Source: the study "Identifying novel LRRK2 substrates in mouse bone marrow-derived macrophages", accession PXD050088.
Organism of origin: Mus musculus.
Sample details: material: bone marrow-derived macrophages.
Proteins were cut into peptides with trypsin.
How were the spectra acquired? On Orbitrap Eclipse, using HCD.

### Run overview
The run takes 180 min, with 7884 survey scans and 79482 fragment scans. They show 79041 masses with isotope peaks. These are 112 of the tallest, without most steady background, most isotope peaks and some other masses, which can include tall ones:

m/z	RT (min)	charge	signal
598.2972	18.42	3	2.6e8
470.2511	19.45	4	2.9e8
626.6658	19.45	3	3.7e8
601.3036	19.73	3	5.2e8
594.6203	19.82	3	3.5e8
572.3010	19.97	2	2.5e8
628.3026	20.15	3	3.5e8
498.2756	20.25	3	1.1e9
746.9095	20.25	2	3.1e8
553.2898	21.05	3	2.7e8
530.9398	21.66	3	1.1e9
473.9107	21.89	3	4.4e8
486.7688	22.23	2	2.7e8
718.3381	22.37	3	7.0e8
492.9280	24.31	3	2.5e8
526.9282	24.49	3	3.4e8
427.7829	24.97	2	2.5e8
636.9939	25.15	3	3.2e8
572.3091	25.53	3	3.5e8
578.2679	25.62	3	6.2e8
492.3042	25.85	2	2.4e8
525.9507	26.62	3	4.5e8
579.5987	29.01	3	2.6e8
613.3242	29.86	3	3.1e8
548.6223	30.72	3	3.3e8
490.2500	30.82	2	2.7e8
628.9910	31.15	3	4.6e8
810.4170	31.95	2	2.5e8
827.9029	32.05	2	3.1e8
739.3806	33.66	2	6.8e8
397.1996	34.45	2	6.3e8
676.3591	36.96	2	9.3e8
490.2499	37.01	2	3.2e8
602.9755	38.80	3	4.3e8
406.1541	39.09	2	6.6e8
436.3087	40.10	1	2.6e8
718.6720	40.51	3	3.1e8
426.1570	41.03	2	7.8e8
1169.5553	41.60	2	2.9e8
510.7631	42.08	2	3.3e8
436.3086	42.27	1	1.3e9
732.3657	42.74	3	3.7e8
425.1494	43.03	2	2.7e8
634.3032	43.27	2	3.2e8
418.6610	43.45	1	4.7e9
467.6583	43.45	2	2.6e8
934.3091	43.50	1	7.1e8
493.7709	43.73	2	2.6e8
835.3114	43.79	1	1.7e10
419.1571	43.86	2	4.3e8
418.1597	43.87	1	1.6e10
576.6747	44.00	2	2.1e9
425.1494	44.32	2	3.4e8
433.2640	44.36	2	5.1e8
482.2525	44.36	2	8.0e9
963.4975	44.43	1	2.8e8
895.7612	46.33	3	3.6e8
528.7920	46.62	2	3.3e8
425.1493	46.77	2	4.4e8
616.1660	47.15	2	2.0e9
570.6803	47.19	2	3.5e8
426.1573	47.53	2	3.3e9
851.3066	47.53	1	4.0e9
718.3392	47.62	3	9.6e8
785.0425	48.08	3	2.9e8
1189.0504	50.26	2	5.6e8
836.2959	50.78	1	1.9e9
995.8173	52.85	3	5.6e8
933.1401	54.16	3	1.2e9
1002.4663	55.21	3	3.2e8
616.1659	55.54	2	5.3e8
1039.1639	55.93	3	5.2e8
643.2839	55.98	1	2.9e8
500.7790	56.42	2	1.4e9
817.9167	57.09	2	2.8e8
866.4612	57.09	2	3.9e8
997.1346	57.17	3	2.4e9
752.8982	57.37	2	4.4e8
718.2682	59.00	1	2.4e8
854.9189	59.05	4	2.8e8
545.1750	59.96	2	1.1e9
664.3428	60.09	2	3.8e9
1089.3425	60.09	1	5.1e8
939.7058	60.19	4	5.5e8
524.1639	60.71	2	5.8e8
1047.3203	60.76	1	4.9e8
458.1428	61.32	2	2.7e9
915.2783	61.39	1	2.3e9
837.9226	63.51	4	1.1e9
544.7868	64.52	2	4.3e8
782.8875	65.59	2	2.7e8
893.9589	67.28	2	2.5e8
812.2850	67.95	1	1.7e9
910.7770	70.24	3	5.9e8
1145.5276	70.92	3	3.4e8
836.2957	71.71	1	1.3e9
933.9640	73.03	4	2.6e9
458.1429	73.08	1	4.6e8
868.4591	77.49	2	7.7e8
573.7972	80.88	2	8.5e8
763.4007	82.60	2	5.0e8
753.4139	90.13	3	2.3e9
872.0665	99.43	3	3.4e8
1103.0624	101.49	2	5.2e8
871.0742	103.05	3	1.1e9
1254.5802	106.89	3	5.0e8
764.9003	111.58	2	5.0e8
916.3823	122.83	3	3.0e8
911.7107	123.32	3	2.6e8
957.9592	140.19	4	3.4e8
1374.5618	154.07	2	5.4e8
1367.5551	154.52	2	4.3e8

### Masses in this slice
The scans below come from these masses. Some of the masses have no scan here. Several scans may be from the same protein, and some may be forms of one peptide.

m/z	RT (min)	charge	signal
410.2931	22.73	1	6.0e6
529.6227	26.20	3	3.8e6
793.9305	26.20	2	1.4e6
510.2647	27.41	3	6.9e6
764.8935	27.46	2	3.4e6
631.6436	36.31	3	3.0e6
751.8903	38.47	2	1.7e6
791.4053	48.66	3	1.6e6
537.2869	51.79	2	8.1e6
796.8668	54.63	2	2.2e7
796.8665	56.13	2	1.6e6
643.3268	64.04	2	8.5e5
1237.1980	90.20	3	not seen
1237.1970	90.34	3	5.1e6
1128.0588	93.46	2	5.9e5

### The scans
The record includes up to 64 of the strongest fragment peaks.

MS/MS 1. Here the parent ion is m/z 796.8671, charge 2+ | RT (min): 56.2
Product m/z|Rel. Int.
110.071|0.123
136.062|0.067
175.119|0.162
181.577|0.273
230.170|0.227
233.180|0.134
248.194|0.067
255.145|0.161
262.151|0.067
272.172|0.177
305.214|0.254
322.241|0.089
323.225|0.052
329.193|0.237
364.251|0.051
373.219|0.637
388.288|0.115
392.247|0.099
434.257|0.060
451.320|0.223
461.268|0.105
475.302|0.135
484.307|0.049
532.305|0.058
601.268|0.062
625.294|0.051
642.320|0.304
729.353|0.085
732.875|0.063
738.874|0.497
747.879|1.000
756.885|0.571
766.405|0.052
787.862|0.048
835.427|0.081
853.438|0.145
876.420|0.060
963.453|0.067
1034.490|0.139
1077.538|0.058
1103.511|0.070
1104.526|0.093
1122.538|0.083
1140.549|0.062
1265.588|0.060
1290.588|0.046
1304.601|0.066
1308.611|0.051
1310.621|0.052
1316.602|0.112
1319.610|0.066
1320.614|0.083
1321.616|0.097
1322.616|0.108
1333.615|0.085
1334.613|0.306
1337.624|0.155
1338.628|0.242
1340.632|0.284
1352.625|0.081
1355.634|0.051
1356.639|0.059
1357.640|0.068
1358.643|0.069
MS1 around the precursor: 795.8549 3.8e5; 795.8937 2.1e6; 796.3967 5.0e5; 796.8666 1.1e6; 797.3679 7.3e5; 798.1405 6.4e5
What each peak is: y1 at 175.119 | y2 at 272.172 | y3 at 373.219 | y6 at 642.320 | y7 at 729.353 | y8 at 876.420 | y9 at 963.453 | y10 at 1034.490 | b1 at 392.247 | y2-NH3 at 255.145 | y6-NH3 at 625.294 | y11-H3PO4 at 1103.511 | b2-H3PO4 at 461.268 | b3-H3PO4 at 532.305 | b5-H3PO4 at 766.405 | b6-H3PO4 at 853.438 | b9-H3PO4 at 1122.538 | a1 at 364.251 | precursor-H3PO4++ at 747.879 | precursor-H2O++ at 787.862 | whole tag at 305.214
Top hit: [TMTpro]-SS[Phospho]ASFSPGDTPR
Est. probability: 0.99

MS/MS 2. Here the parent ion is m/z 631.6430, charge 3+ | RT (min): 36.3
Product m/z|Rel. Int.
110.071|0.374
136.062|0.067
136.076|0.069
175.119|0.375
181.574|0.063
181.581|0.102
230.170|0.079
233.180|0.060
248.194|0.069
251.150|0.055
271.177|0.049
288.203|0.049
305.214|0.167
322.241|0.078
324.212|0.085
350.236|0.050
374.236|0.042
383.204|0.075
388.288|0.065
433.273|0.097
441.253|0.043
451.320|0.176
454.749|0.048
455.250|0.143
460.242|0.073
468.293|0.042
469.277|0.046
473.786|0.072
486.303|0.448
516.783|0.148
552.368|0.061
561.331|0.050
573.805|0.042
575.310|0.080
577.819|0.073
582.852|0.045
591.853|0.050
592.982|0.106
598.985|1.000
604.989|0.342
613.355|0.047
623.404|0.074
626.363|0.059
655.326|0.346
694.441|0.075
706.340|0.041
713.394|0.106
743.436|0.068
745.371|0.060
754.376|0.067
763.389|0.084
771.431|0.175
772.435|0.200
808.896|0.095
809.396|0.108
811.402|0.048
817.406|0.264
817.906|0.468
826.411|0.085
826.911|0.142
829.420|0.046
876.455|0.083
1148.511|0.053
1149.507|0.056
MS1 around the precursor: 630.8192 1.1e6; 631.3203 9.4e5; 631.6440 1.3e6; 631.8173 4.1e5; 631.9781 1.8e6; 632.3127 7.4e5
What each peak is: y1 at 175.119 | y2 at 288.203 | y4 at 486.303 | b1 at 433.273 | b2 at 561.331 | b4 at 763.389 | y2-NH3 at 271.177 | y4-H2O at 468.293 | y4-NH3 at 469.277 | y6-H3PO4 at 626.363 | y7-H3PO4 at 713.394 | y8-H3PO4 at 876.455 | y9-H3PO4++ at 516.783 | b9-H3PO4++ at 655.326 | b11-H3PO4++ at 754.376 | precursor-H3PO4+++ at 598.985 | imm(Y) at 136.076 | whole tag at 305.214
Top hit: [TMTpro]-QQSDRYSAS[Phospho]PTLR
Est. probability: 0.98

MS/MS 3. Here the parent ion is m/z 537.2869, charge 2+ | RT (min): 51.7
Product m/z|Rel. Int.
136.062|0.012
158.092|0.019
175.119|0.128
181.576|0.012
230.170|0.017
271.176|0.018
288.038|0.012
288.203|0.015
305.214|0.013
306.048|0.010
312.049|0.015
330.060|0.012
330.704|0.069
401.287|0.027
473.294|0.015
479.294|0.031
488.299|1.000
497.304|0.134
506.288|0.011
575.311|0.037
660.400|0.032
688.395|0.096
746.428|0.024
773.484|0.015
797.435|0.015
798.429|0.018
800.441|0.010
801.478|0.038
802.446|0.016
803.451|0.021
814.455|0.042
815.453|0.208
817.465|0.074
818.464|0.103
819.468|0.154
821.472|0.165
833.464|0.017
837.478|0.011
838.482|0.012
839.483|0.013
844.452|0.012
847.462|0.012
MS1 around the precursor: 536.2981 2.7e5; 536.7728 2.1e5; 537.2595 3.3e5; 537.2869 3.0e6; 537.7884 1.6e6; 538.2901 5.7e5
What each peak is: y1 at 175.119 | y2 at 288.203 | y3 at 401.287 | b3 at 506.288 | y1-NH3 at 158.092 | y2-NH3 at 271.176 | b4-H3PO4 at 575.311 | b5-H3PO4 at 688.395 | b6-H3PO4 at 801.478 | precursor-H3PO4++ at 488.299 | whole tag at 305.214
Top hit: [TMTpro]-GSGS[Phospho]LLR
Est. probability: 0.95

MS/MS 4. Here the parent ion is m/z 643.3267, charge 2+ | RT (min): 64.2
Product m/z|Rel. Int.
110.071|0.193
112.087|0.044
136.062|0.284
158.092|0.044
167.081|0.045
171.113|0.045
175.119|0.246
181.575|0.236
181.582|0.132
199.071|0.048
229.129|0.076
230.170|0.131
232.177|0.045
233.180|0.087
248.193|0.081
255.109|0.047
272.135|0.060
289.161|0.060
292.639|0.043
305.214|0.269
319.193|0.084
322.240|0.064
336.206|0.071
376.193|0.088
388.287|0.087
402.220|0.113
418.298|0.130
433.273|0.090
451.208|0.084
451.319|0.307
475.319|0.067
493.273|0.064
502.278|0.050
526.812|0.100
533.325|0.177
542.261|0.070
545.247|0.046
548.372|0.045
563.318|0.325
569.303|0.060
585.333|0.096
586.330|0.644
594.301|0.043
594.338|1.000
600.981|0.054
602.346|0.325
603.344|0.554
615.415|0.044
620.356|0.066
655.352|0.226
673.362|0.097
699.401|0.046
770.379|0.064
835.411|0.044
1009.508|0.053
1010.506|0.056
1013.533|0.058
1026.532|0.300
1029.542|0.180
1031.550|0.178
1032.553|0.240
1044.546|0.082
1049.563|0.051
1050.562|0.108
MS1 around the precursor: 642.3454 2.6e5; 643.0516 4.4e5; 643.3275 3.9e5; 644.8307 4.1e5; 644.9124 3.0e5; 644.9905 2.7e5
What each peak is: y1 at 175.119 | y2 at 289.161 | y3 at 376.193 | y5 at 586.330 | b1 at 418.298 | b2 at 533.325 | y1-NH3 at 158.092 | y2-NH3 at 272.135 | y5-NH3 at 569.303 | y6-H3PO4 at 655.352 | y7-H3PO4 at 770.379 | b3-H3PO4 at 602.346 | b4-H3PO4 at 699.401 | precursor-H3PO4++ at 594.338 | imm(R-NH3) at 112.087 | whole tag at 305.214
Top hit: [TMTpro]-LDS[Phospho]PLSNR
Est. probability: 0.99

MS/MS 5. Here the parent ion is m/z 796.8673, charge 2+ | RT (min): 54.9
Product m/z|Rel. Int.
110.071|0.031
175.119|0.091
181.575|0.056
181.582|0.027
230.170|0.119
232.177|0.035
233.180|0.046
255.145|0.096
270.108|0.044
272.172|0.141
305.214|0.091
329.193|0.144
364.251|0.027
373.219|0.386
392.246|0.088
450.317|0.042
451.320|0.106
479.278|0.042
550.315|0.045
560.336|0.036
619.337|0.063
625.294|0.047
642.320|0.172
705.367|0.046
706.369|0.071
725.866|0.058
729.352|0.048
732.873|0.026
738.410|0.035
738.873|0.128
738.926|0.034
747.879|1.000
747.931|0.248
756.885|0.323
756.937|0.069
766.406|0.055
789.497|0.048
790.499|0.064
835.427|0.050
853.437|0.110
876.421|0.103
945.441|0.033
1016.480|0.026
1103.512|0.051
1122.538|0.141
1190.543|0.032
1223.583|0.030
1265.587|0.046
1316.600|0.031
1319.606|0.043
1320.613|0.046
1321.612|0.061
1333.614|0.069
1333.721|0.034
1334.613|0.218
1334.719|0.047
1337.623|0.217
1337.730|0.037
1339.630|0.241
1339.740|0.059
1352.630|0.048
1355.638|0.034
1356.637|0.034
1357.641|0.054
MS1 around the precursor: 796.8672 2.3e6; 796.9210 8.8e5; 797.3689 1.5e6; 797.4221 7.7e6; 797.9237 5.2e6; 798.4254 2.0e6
Same precursor as scan 1. A modification may sit on another residue here, which would move the fragments between the two sites. Recurring here: that scan's b1, y1, y2, y3, y6, y7 and y8.
What each peak is: y1 at 175.119 | y2 at 272.172 | y3 at 373.219 | y6 at 642.320 | y7 at 729.352 | y8 at 876.421 | b1 at 392.246 | b2 at 479.278 | b3 at 550.315 | y2-NH3 at 255.145 | y6-NH3 at 625.294 | y9-H3PO4 at 945.441 | y10-H3PO4 at 1016.480 | y11-H3PO4 at 1103.512 | b4-H3PO4 at 619.337 | b5-H3PO4 at 766.406 | b6-H3PO4 at 853.437 | b9-H3PO4 at 1122.538 | b10-H3PO4 at 1223.583 | a1 at 364.251 | precursor-H3PO4++ at 747.879 | PGD internal at 270.108 | whole tag at 305.214
Top hit: [TMTpro]-SSAS[Phospho]FSPGDTPR
Est. probability: 0.99

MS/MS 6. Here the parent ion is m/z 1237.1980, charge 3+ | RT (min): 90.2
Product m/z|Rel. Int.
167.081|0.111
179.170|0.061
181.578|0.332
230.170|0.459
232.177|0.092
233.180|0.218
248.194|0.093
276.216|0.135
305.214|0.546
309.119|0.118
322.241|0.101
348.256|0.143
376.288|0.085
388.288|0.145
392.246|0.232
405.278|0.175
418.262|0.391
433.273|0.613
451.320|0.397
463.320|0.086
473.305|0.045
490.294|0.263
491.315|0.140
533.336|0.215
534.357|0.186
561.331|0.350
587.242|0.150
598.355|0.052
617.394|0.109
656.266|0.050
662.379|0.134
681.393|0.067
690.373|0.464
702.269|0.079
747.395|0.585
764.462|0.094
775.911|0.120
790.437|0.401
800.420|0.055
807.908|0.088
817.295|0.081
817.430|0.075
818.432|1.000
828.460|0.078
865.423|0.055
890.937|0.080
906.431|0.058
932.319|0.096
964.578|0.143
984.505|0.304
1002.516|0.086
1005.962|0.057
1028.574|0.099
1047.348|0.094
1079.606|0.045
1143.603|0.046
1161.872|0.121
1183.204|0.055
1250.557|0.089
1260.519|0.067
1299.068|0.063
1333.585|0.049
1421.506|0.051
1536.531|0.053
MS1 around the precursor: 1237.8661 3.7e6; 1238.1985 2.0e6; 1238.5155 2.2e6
What each peak is: y1 at 451.320 | y2 at 598.355 | b1 at 433.273 | b2 at 490.294 | b3 at 561.331 | b4 at 690.373 | b5 at 747.395 | b6 at 818.432 | y2-CH4SO at 534.357 | y3-CH4SO at 681.393 | y4-CH4SO at 828.460 | y6-CH4SO at 1028.574 | y7-CH4SO at 1143.603 | b6-H2O at 800.420 | b8-H3PO4 at 984.505 | b21-H3PO4++ at 1260.519 | a1 at 405.278 | a3 at 533.336 | a4 at 662.379 | a6 at 790.437 | whole tag at 305.214
Top hit: [TMTpro]-QGAEGAPS[Phospho]PNYDDDDDERADDSLFM[Oxidation]M[Oxidation]K[TMTpro]
Est. probability: 0.60
Competing matches: [TMTpro]-QGAEGAPSPNY[Phospho]DDDDDERADDSLFM[Oxidation]M[Oxidation]K[TMTpro], 0.15; [TMTpro]-QGAEGAPSPNYDDDDDERADDS[Phospho]LFM[Oxidation]M[Oxidation]K[TMTpro], 0.15
The site of the modification is ambiguous.

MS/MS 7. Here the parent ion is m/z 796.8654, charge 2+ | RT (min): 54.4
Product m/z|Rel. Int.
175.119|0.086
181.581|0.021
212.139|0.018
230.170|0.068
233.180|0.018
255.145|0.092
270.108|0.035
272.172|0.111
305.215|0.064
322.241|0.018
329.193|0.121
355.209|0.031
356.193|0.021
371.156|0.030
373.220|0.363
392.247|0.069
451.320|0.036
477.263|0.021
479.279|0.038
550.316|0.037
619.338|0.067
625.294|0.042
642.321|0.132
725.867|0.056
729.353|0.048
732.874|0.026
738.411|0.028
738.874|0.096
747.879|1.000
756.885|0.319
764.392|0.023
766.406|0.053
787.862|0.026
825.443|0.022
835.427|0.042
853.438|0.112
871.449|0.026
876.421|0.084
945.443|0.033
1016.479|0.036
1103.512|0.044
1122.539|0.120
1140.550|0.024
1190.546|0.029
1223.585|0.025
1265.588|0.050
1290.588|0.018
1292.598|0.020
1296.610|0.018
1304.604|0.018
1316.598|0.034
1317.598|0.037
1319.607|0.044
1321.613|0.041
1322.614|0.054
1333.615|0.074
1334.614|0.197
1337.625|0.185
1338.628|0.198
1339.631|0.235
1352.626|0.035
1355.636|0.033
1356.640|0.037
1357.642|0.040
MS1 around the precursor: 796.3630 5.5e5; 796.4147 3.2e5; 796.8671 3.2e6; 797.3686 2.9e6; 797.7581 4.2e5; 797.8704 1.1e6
The same precursor as scan 1, but 2 min earlier. A modification may sit on another residue here, which would move the fragments between the two sites. Recurring here: that scan's b1, y1, y2, y3, y6, y7 and y8.
What each peak is: y1 at 175.119 | y2 at 272.172 | y3 at 373.220 | y6 at 642.321 | y7 at 729.353 | y8 at 876.421 | b1 at 392.247 | b2 at 479.279 | b3 at 550.316 | y2-NH3 at 255.145 | y3-H2O at 355.209 | y3-NH3 at 356.193 | y6-NH3 at 625.294 | y9-H3PO4 at 945.443 | y10-H3PO4 at 1016.479 | y11-H3PO4 at 1103.512 | b4-H3PO4 at 619.338 | b5-H3PO4 at 766.406 | b6-H3PO4 at 853.438 | b9-H3PO4 at 1122.539 | b10-H3PO4 at 1223.585 | precursor-H3PO4++ at 747.879 | precursor-H2O++ at 787.862 | PGD internal at 270.108 | PGDT internal at 371.156 | whole tag at 305.215
Top hit: [TMTpro]-SSAS[Phospho]FSPGDTPR
Est. probability: 0.99

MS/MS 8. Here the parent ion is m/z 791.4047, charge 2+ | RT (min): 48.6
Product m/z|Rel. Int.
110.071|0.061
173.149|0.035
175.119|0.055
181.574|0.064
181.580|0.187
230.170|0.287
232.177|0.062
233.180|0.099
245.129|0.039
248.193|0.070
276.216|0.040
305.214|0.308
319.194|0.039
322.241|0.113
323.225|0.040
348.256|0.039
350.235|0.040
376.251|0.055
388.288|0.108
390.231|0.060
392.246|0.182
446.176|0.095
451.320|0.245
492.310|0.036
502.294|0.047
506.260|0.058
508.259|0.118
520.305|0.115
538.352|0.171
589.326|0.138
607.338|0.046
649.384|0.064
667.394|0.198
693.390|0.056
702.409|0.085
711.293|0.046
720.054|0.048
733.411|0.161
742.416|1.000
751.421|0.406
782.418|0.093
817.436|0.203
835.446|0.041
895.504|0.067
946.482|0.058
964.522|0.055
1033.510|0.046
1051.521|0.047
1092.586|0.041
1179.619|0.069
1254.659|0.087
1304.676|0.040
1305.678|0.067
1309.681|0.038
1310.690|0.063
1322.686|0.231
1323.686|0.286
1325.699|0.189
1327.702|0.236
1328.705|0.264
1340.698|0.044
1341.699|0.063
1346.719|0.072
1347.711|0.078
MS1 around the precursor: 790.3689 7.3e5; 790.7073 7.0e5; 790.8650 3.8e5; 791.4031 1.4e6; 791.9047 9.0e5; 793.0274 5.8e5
What each peak is: y1 at 451.320 | y2 at 538.352 | y3 at 667.394 | y4 at 782.418 | y5 at 895.504 | b1 at 392.246 | b2 at 520.305 | y3-H2O at 649.384 | y6-H3PO4 at 964.522 | y7-H3PO4 at 1092.586 | b2-H2O at 502.294 | b3-H3PO4 at 589.326 | b4-H3PO4 at 702.409 | b5-H3PO4 at 817.436 | b6-H3PO4 at 946.482 | b7-H3PO4 at 1033.510 | a2 at 492.310 | precursor-H3PO4++ at 742.416 | whole tag at 305.214
Top hit: [TMTpro]-SQS[Phospho]LDESK[TMTpro]
Est. probability: 0.99

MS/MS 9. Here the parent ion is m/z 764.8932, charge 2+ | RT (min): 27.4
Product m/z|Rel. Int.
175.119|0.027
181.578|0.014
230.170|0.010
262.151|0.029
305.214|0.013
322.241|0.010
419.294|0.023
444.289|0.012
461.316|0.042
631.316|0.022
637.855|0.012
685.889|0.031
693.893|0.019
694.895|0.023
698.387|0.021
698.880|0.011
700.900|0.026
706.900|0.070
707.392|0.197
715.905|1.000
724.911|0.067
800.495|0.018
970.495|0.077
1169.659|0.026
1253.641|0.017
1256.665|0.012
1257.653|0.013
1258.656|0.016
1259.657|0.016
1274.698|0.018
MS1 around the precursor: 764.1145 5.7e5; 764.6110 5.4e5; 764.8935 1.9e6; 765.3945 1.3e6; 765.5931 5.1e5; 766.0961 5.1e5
What each peak is: y1 at 175.119 | y2 at 262.151 | b1 at 461.316 | b4 at 800.495 | y6-H3PO4 at 631.316 | y9-H3PO4 at 970.495 | b8-H3PO4 at 1169.659 | precursor-H3PO4++ at 715.905 | whole tag at 305.214
Top hit: [TMTpro]-RPLEATQS[Phospho]SR
Est. probability: 0.60
Competing matches: [TMTpro]-RPLEAT[Phospho]QSSR, 0.30
The site of the modification is ambiguous.

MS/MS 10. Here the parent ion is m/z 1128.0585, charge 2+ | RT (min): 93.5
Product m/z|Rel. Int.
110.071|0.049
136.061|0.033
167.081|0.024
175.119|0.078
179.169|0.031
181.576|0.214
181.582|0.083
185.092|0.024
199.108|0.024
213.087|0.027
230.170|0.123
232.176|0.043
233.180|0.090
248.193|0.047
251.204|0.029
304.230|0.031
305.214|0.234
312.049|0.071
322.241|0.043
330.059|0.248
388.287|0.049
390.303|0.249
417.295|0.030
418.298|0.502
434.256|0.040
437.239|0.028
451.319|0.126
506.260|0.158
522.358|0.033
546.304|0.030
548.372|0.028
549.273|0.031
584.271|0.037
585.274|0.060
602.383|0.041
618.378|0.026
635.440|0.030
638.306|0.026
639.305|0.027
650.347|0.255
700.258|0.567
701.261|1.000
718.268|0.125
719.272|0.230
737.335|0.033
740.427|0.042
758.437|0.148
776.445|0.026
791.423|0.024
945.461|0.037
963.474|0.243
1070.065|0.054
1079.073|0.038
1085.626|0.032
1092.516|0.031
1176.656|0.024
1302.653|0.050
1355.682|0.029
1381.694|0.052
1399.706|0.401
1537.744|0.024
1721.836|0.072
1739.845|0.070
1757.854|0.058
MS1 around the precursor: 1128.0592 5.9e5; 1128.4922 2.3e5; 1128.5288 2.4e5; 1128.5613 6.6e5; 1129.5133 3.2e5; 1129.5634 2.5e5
What each peak is: y1 at 175.119 | y6 at 650.347 | y9 at 963.474 | y10 at 1092.516 | y12 at 1302.653 | y13 at 1399.706 | b1 at 418.298 | b3 at 602.383 | y9-H2O at 945.461 | y13-H2O at 1381.694 | y17-H3PO4 at 1739.845 | b5-H3PO4 at 758.437 | a1 at 390.303 | precursor-H3PO4++ at 1079.073 | PPLE internal at 437.239 | whole tag at 305.214
Top hit: [TMTpro]-LPSSS[Phospho]PPLEPTDTSVTSR
Est. probability: 0.80
Competing matches: [TMTpro]-LPSS[Phospho]SPPLEPTDTSVTSR, 0.10
The site of the modification is ambiguous.

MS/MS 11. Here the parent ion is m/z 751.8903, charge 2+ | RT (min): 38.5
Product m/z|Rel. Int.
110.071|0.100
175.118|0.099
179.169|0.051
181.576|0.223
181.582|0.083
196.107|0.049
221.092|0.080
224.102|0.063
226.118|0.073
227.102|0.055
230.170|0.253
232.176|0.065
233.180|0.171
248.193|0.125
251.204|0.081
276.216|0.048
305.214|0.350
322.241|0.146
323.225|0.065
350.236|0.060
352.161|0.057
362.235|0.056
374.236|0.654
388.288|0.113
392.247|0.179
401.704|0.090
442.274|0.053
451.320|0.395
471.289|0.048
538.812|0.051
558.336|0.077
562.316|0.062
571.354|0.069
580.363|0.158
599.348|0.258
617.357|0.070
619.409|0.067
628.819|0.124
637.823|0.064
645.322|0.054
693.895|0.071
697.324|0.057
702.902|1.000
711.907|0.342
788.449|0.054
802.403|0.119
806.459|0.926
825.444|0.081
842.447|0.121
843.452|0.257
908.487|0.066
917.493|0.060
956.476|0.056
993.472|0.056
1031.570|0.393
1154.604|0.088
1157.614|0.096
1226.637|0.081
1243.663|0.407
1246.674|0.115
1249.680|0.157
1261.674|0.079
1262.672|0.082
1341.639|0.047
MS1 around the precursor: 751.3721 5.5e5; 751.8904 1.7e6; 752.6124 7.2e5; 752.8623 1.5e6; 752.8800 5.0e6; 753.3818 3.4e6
What each peak is: y1 at 451.320 | y2 at 580.363 | y4 at 806.459 | y6 at 1031.570 | b3 at 697.324 | y4-H2O at 788.449 | y5-NH3 at 917.493 | b2-H3PO4 at 471.289 | b3-H3PO4 at 599.348 | b5-H3PO4 at 825.444 | precursor-H3PO4++ at 702.902 | whole tag at 305.214
Top hit: [TMTpro]-S[Phospho]PQPEEK[TMTpro]
Est. probability: 0.99

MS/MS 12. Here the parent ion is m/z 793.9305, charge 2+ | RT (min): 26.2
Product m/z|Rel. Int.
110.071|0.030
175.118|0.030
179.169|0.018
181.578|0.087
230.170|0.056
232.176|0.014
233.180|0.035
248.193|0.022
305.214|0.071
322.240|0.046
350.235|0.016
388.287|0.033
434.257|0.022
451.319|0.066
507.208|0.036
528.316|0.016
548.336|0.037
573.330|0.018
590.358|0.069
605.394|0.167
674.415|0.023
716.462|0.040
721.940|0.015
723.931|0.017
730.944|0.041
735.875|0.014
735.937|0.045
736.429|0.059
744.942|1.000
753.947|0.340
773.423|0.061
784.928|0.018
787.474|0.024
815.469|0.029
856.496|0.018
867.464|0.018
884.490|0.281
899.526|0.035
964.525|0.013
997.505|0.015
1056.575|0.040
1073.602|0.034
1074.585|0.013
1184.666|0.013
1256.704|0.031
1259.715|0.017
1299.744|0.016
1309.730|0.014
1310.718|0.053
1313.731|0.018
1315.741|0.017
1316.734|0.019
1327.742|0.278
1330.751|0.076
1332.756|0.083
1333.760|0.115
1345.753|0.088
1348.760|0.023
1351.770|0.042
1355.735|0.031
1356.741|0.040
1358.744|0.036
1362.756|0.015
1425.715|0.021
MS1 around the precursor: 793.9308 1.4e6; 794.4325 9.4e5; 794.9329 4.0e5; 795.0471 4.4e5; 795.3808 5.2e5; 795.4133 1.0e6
What each peak is: y1 at 451.319 | y3 at 605.394 | y6 at 997.505 | b1 at 434.257 | b2 at 590.358 | b4 at 815.469 | y4-H3PO4 at 674.415 | y6-H3PO4 at 899.526 | y7-H3PO4++ at 528.316 | b2-NH3 at 573.330 | b5-H3PO4 at 884.490 | a4 at 787.474 | precursor-H3PO4++ at 744.942 | precursor-H2O++ at 784.928 | whole tag at 305.214
Top hit: [TMTpro]-ERPQS[Phospho]PGK[TMTpro]
Est. probability: 0.99

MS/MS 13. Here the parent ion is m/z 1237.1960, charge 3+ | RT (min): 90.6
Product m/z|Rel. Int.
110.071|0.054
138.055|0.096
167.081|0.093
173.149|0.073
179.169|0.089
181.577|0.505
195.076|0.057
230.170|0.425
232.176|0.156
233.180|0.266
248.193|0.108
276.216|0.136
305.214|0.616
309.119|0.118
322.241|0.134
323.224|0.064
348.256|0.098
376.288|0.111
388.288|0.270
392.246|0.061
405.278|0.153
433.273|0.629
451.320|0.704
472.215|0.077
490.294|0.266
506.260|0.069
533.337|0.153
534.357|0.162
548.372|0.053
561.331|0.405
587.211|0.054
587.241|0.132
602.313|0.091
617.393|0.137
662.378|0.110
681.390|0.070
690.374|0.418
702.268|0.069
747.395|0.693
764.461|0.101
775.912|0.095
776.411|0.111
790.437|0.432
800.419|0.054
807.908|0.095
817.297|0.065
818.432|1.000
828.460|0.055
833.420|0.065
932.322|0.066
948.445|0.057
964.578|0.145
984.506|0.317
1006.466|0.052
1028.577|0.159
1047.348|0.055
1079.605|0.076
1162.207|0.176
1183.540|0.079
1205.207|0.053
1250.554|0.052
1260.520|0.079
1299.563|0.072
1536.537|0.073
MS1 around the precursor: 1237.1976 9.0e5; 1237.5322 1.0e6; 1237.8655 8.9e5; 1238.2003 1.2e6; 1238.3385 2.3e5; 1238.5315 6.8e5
What each peak is: y1 at 451.320 | b1 at 433.273 | b2 at 490.294 | b3 at 561.331 | b4 at 690.374 | b5 at 747.395 | b6 at 818.432 | y2-CH4SO at 534.357 | y3-CH4SO at 681.390 | y4-CH4SO at 828.460 | y6-CH4SO at 1028.577 | b6-H2O at 800.419 | b8-H3PO4 at 984.506 | b21-H3PO4++ at 1260.520 | a1 at 405.278 | a3 at 533.337 | a4 at 662.378 | a6 at 790.437 | DERA internal at 472.215 | whole tag at 305.214
Top hit: [TMTpro]-QGAEGAPS[Phospho]PNYDDDDDERADDSLFM[Oxidation]M[Oxidation]K[TMTpro]
Est. probability: 0.90

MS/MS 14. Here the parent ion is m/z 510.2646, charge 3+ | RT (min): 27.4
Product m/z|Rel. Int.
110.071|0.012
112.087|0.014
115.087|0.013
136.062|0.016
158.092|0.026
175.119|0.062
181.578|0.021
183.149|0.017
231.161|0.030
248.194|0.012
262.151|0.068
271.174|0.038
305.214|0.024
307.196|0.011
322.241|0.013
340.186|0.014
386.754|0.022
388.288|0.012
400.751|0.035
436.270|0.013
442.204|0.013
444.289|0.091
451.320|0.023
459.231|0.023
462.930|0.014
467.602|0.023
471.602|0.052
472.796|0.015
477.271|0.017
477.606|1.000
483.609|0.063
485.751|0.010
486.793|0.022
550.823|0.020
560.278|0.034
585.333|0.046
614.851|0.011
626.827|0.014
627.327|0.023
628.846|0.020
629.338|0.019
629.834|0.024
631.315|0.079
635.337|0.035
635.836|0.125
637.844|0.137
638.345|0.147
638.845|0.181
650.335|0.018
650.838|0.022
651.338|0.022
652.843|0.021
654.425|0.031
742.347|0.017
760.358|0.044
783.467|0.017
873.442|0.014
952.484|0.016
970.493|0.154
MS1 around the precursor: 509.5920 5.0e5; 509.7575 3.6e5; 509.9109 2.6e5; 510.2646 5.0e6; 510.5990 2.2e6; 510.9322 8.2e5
What each peak is: y1 at 175.119 | y2 at 262.151 | b1++ at 231.161 | b4++ at 400.751 | b5++ at 436.270 | b6++ at 486.793 | b7++ at 550.823 | y1-NH3 at 158.092 | y4-H3PO4 at 459.231 | y5-H3PO4 at 560.278 | y6-H3PO4 at 631.315 | y7-H3PO4 at 760.358 | y8-H3PO4 at 873.442 | y9-H3PO4 at 970.493 | y9-H3PO4++ at 485.751 | b2-NH3++ at 271.174 | b3-NH3 at 654.425 | b4-NH3 at 783.467 | b8-H3PO4++ at 585.333 | b9-H3PO4++ at 628.846 | precursor-H3PO4+++ at 477.606 | PLE internal at 340.186 | imm(R-NH3) at 112.087 | whole tag at 305.214
Top hit: [TMTpro]-RPLEATQS[Phospho]SR
Est. probability: 0.98

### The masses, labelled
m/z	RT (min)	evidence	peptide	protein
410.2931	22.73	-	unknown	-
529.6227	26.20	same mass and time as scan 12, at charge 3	[TMTpro]-ERPQS[Phospho]PGK[TMTpro]	Mki67
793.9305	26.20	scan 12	[TMTpro]-ERPQS[Phospho]PGK[TMTpro]	Mki67
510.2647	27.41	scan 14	[TMTpro]-RPLEATQS[Phospho]SR	Cbl
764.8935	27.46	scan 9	[TMTpro]-RPLEATQS[Phospho]SR (site uncertain)	Cbl
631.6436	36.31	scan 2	[TMTpro]-QQSDRYSAS[Phospho]PTLR	Mki67
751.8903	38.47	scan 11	[TMTpro]-S[Phospho]PQPEEK[TMTpro]	Mki67
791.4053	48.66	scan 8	[TMTpro]-SQS[Phospho]LDESK[TMTpro]	Syde2
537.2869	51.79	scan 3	[TMTpro]-GSGS[Phospho]LLR	Cbl
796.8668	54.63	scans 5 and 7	[TMTpro]-SSAS[Phospho]FSPGDTPR	Ccdc88b
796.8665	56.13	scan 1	[TMTpro]-SS[Phospho]ASFSPGDTPR	Ccdc88b
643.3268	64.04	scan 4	[TMTpro]-LDS[Phospho]PLSNR	Syde2
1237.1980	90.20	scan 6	[TMTpro]-QGAEGAPS[Phospho]PNYDDDDDERADDSLFM[Oxidation]M[Oxidation]K[TMTpro] (site uncertain)	Cbl
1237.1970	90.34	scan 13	[TMTpro]-QGAEGAPS[Phospho]PNYDDDDDERADDSLFM[Oxidation]M[Oxidation]K[TMTpro]	Cbl
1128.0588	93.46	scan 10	[TMTpro]-LPSSS[Phospho]PPLEPTDTSVTSR (site uncertain)	Mki67

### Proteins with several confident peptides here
- Scans 2, 10, 11 and 12: 4 peptides of Proliferation marker protein Ki-67 (Mki67, E9PVX6). These scans cover residues 513-520, 759-771, 2421-2438 and 2649-2655 of its 3177 residues.
- Scans 3, 6, 9, 13 and 14: 3 peptides of E3 ubiquitin-protein ligase CBL (Cbl, P22682). These scans cover residues 436-469 and 715-724 of its 913 residues.
- Scans 4 and 8: 2 peptides of Synapse defective 1, Rho GTPase, homolog 2 (C. elegans) (Syde2, E9PUP1). These scans cover residues 440-447 and 1201-1208 of its 1314 residues.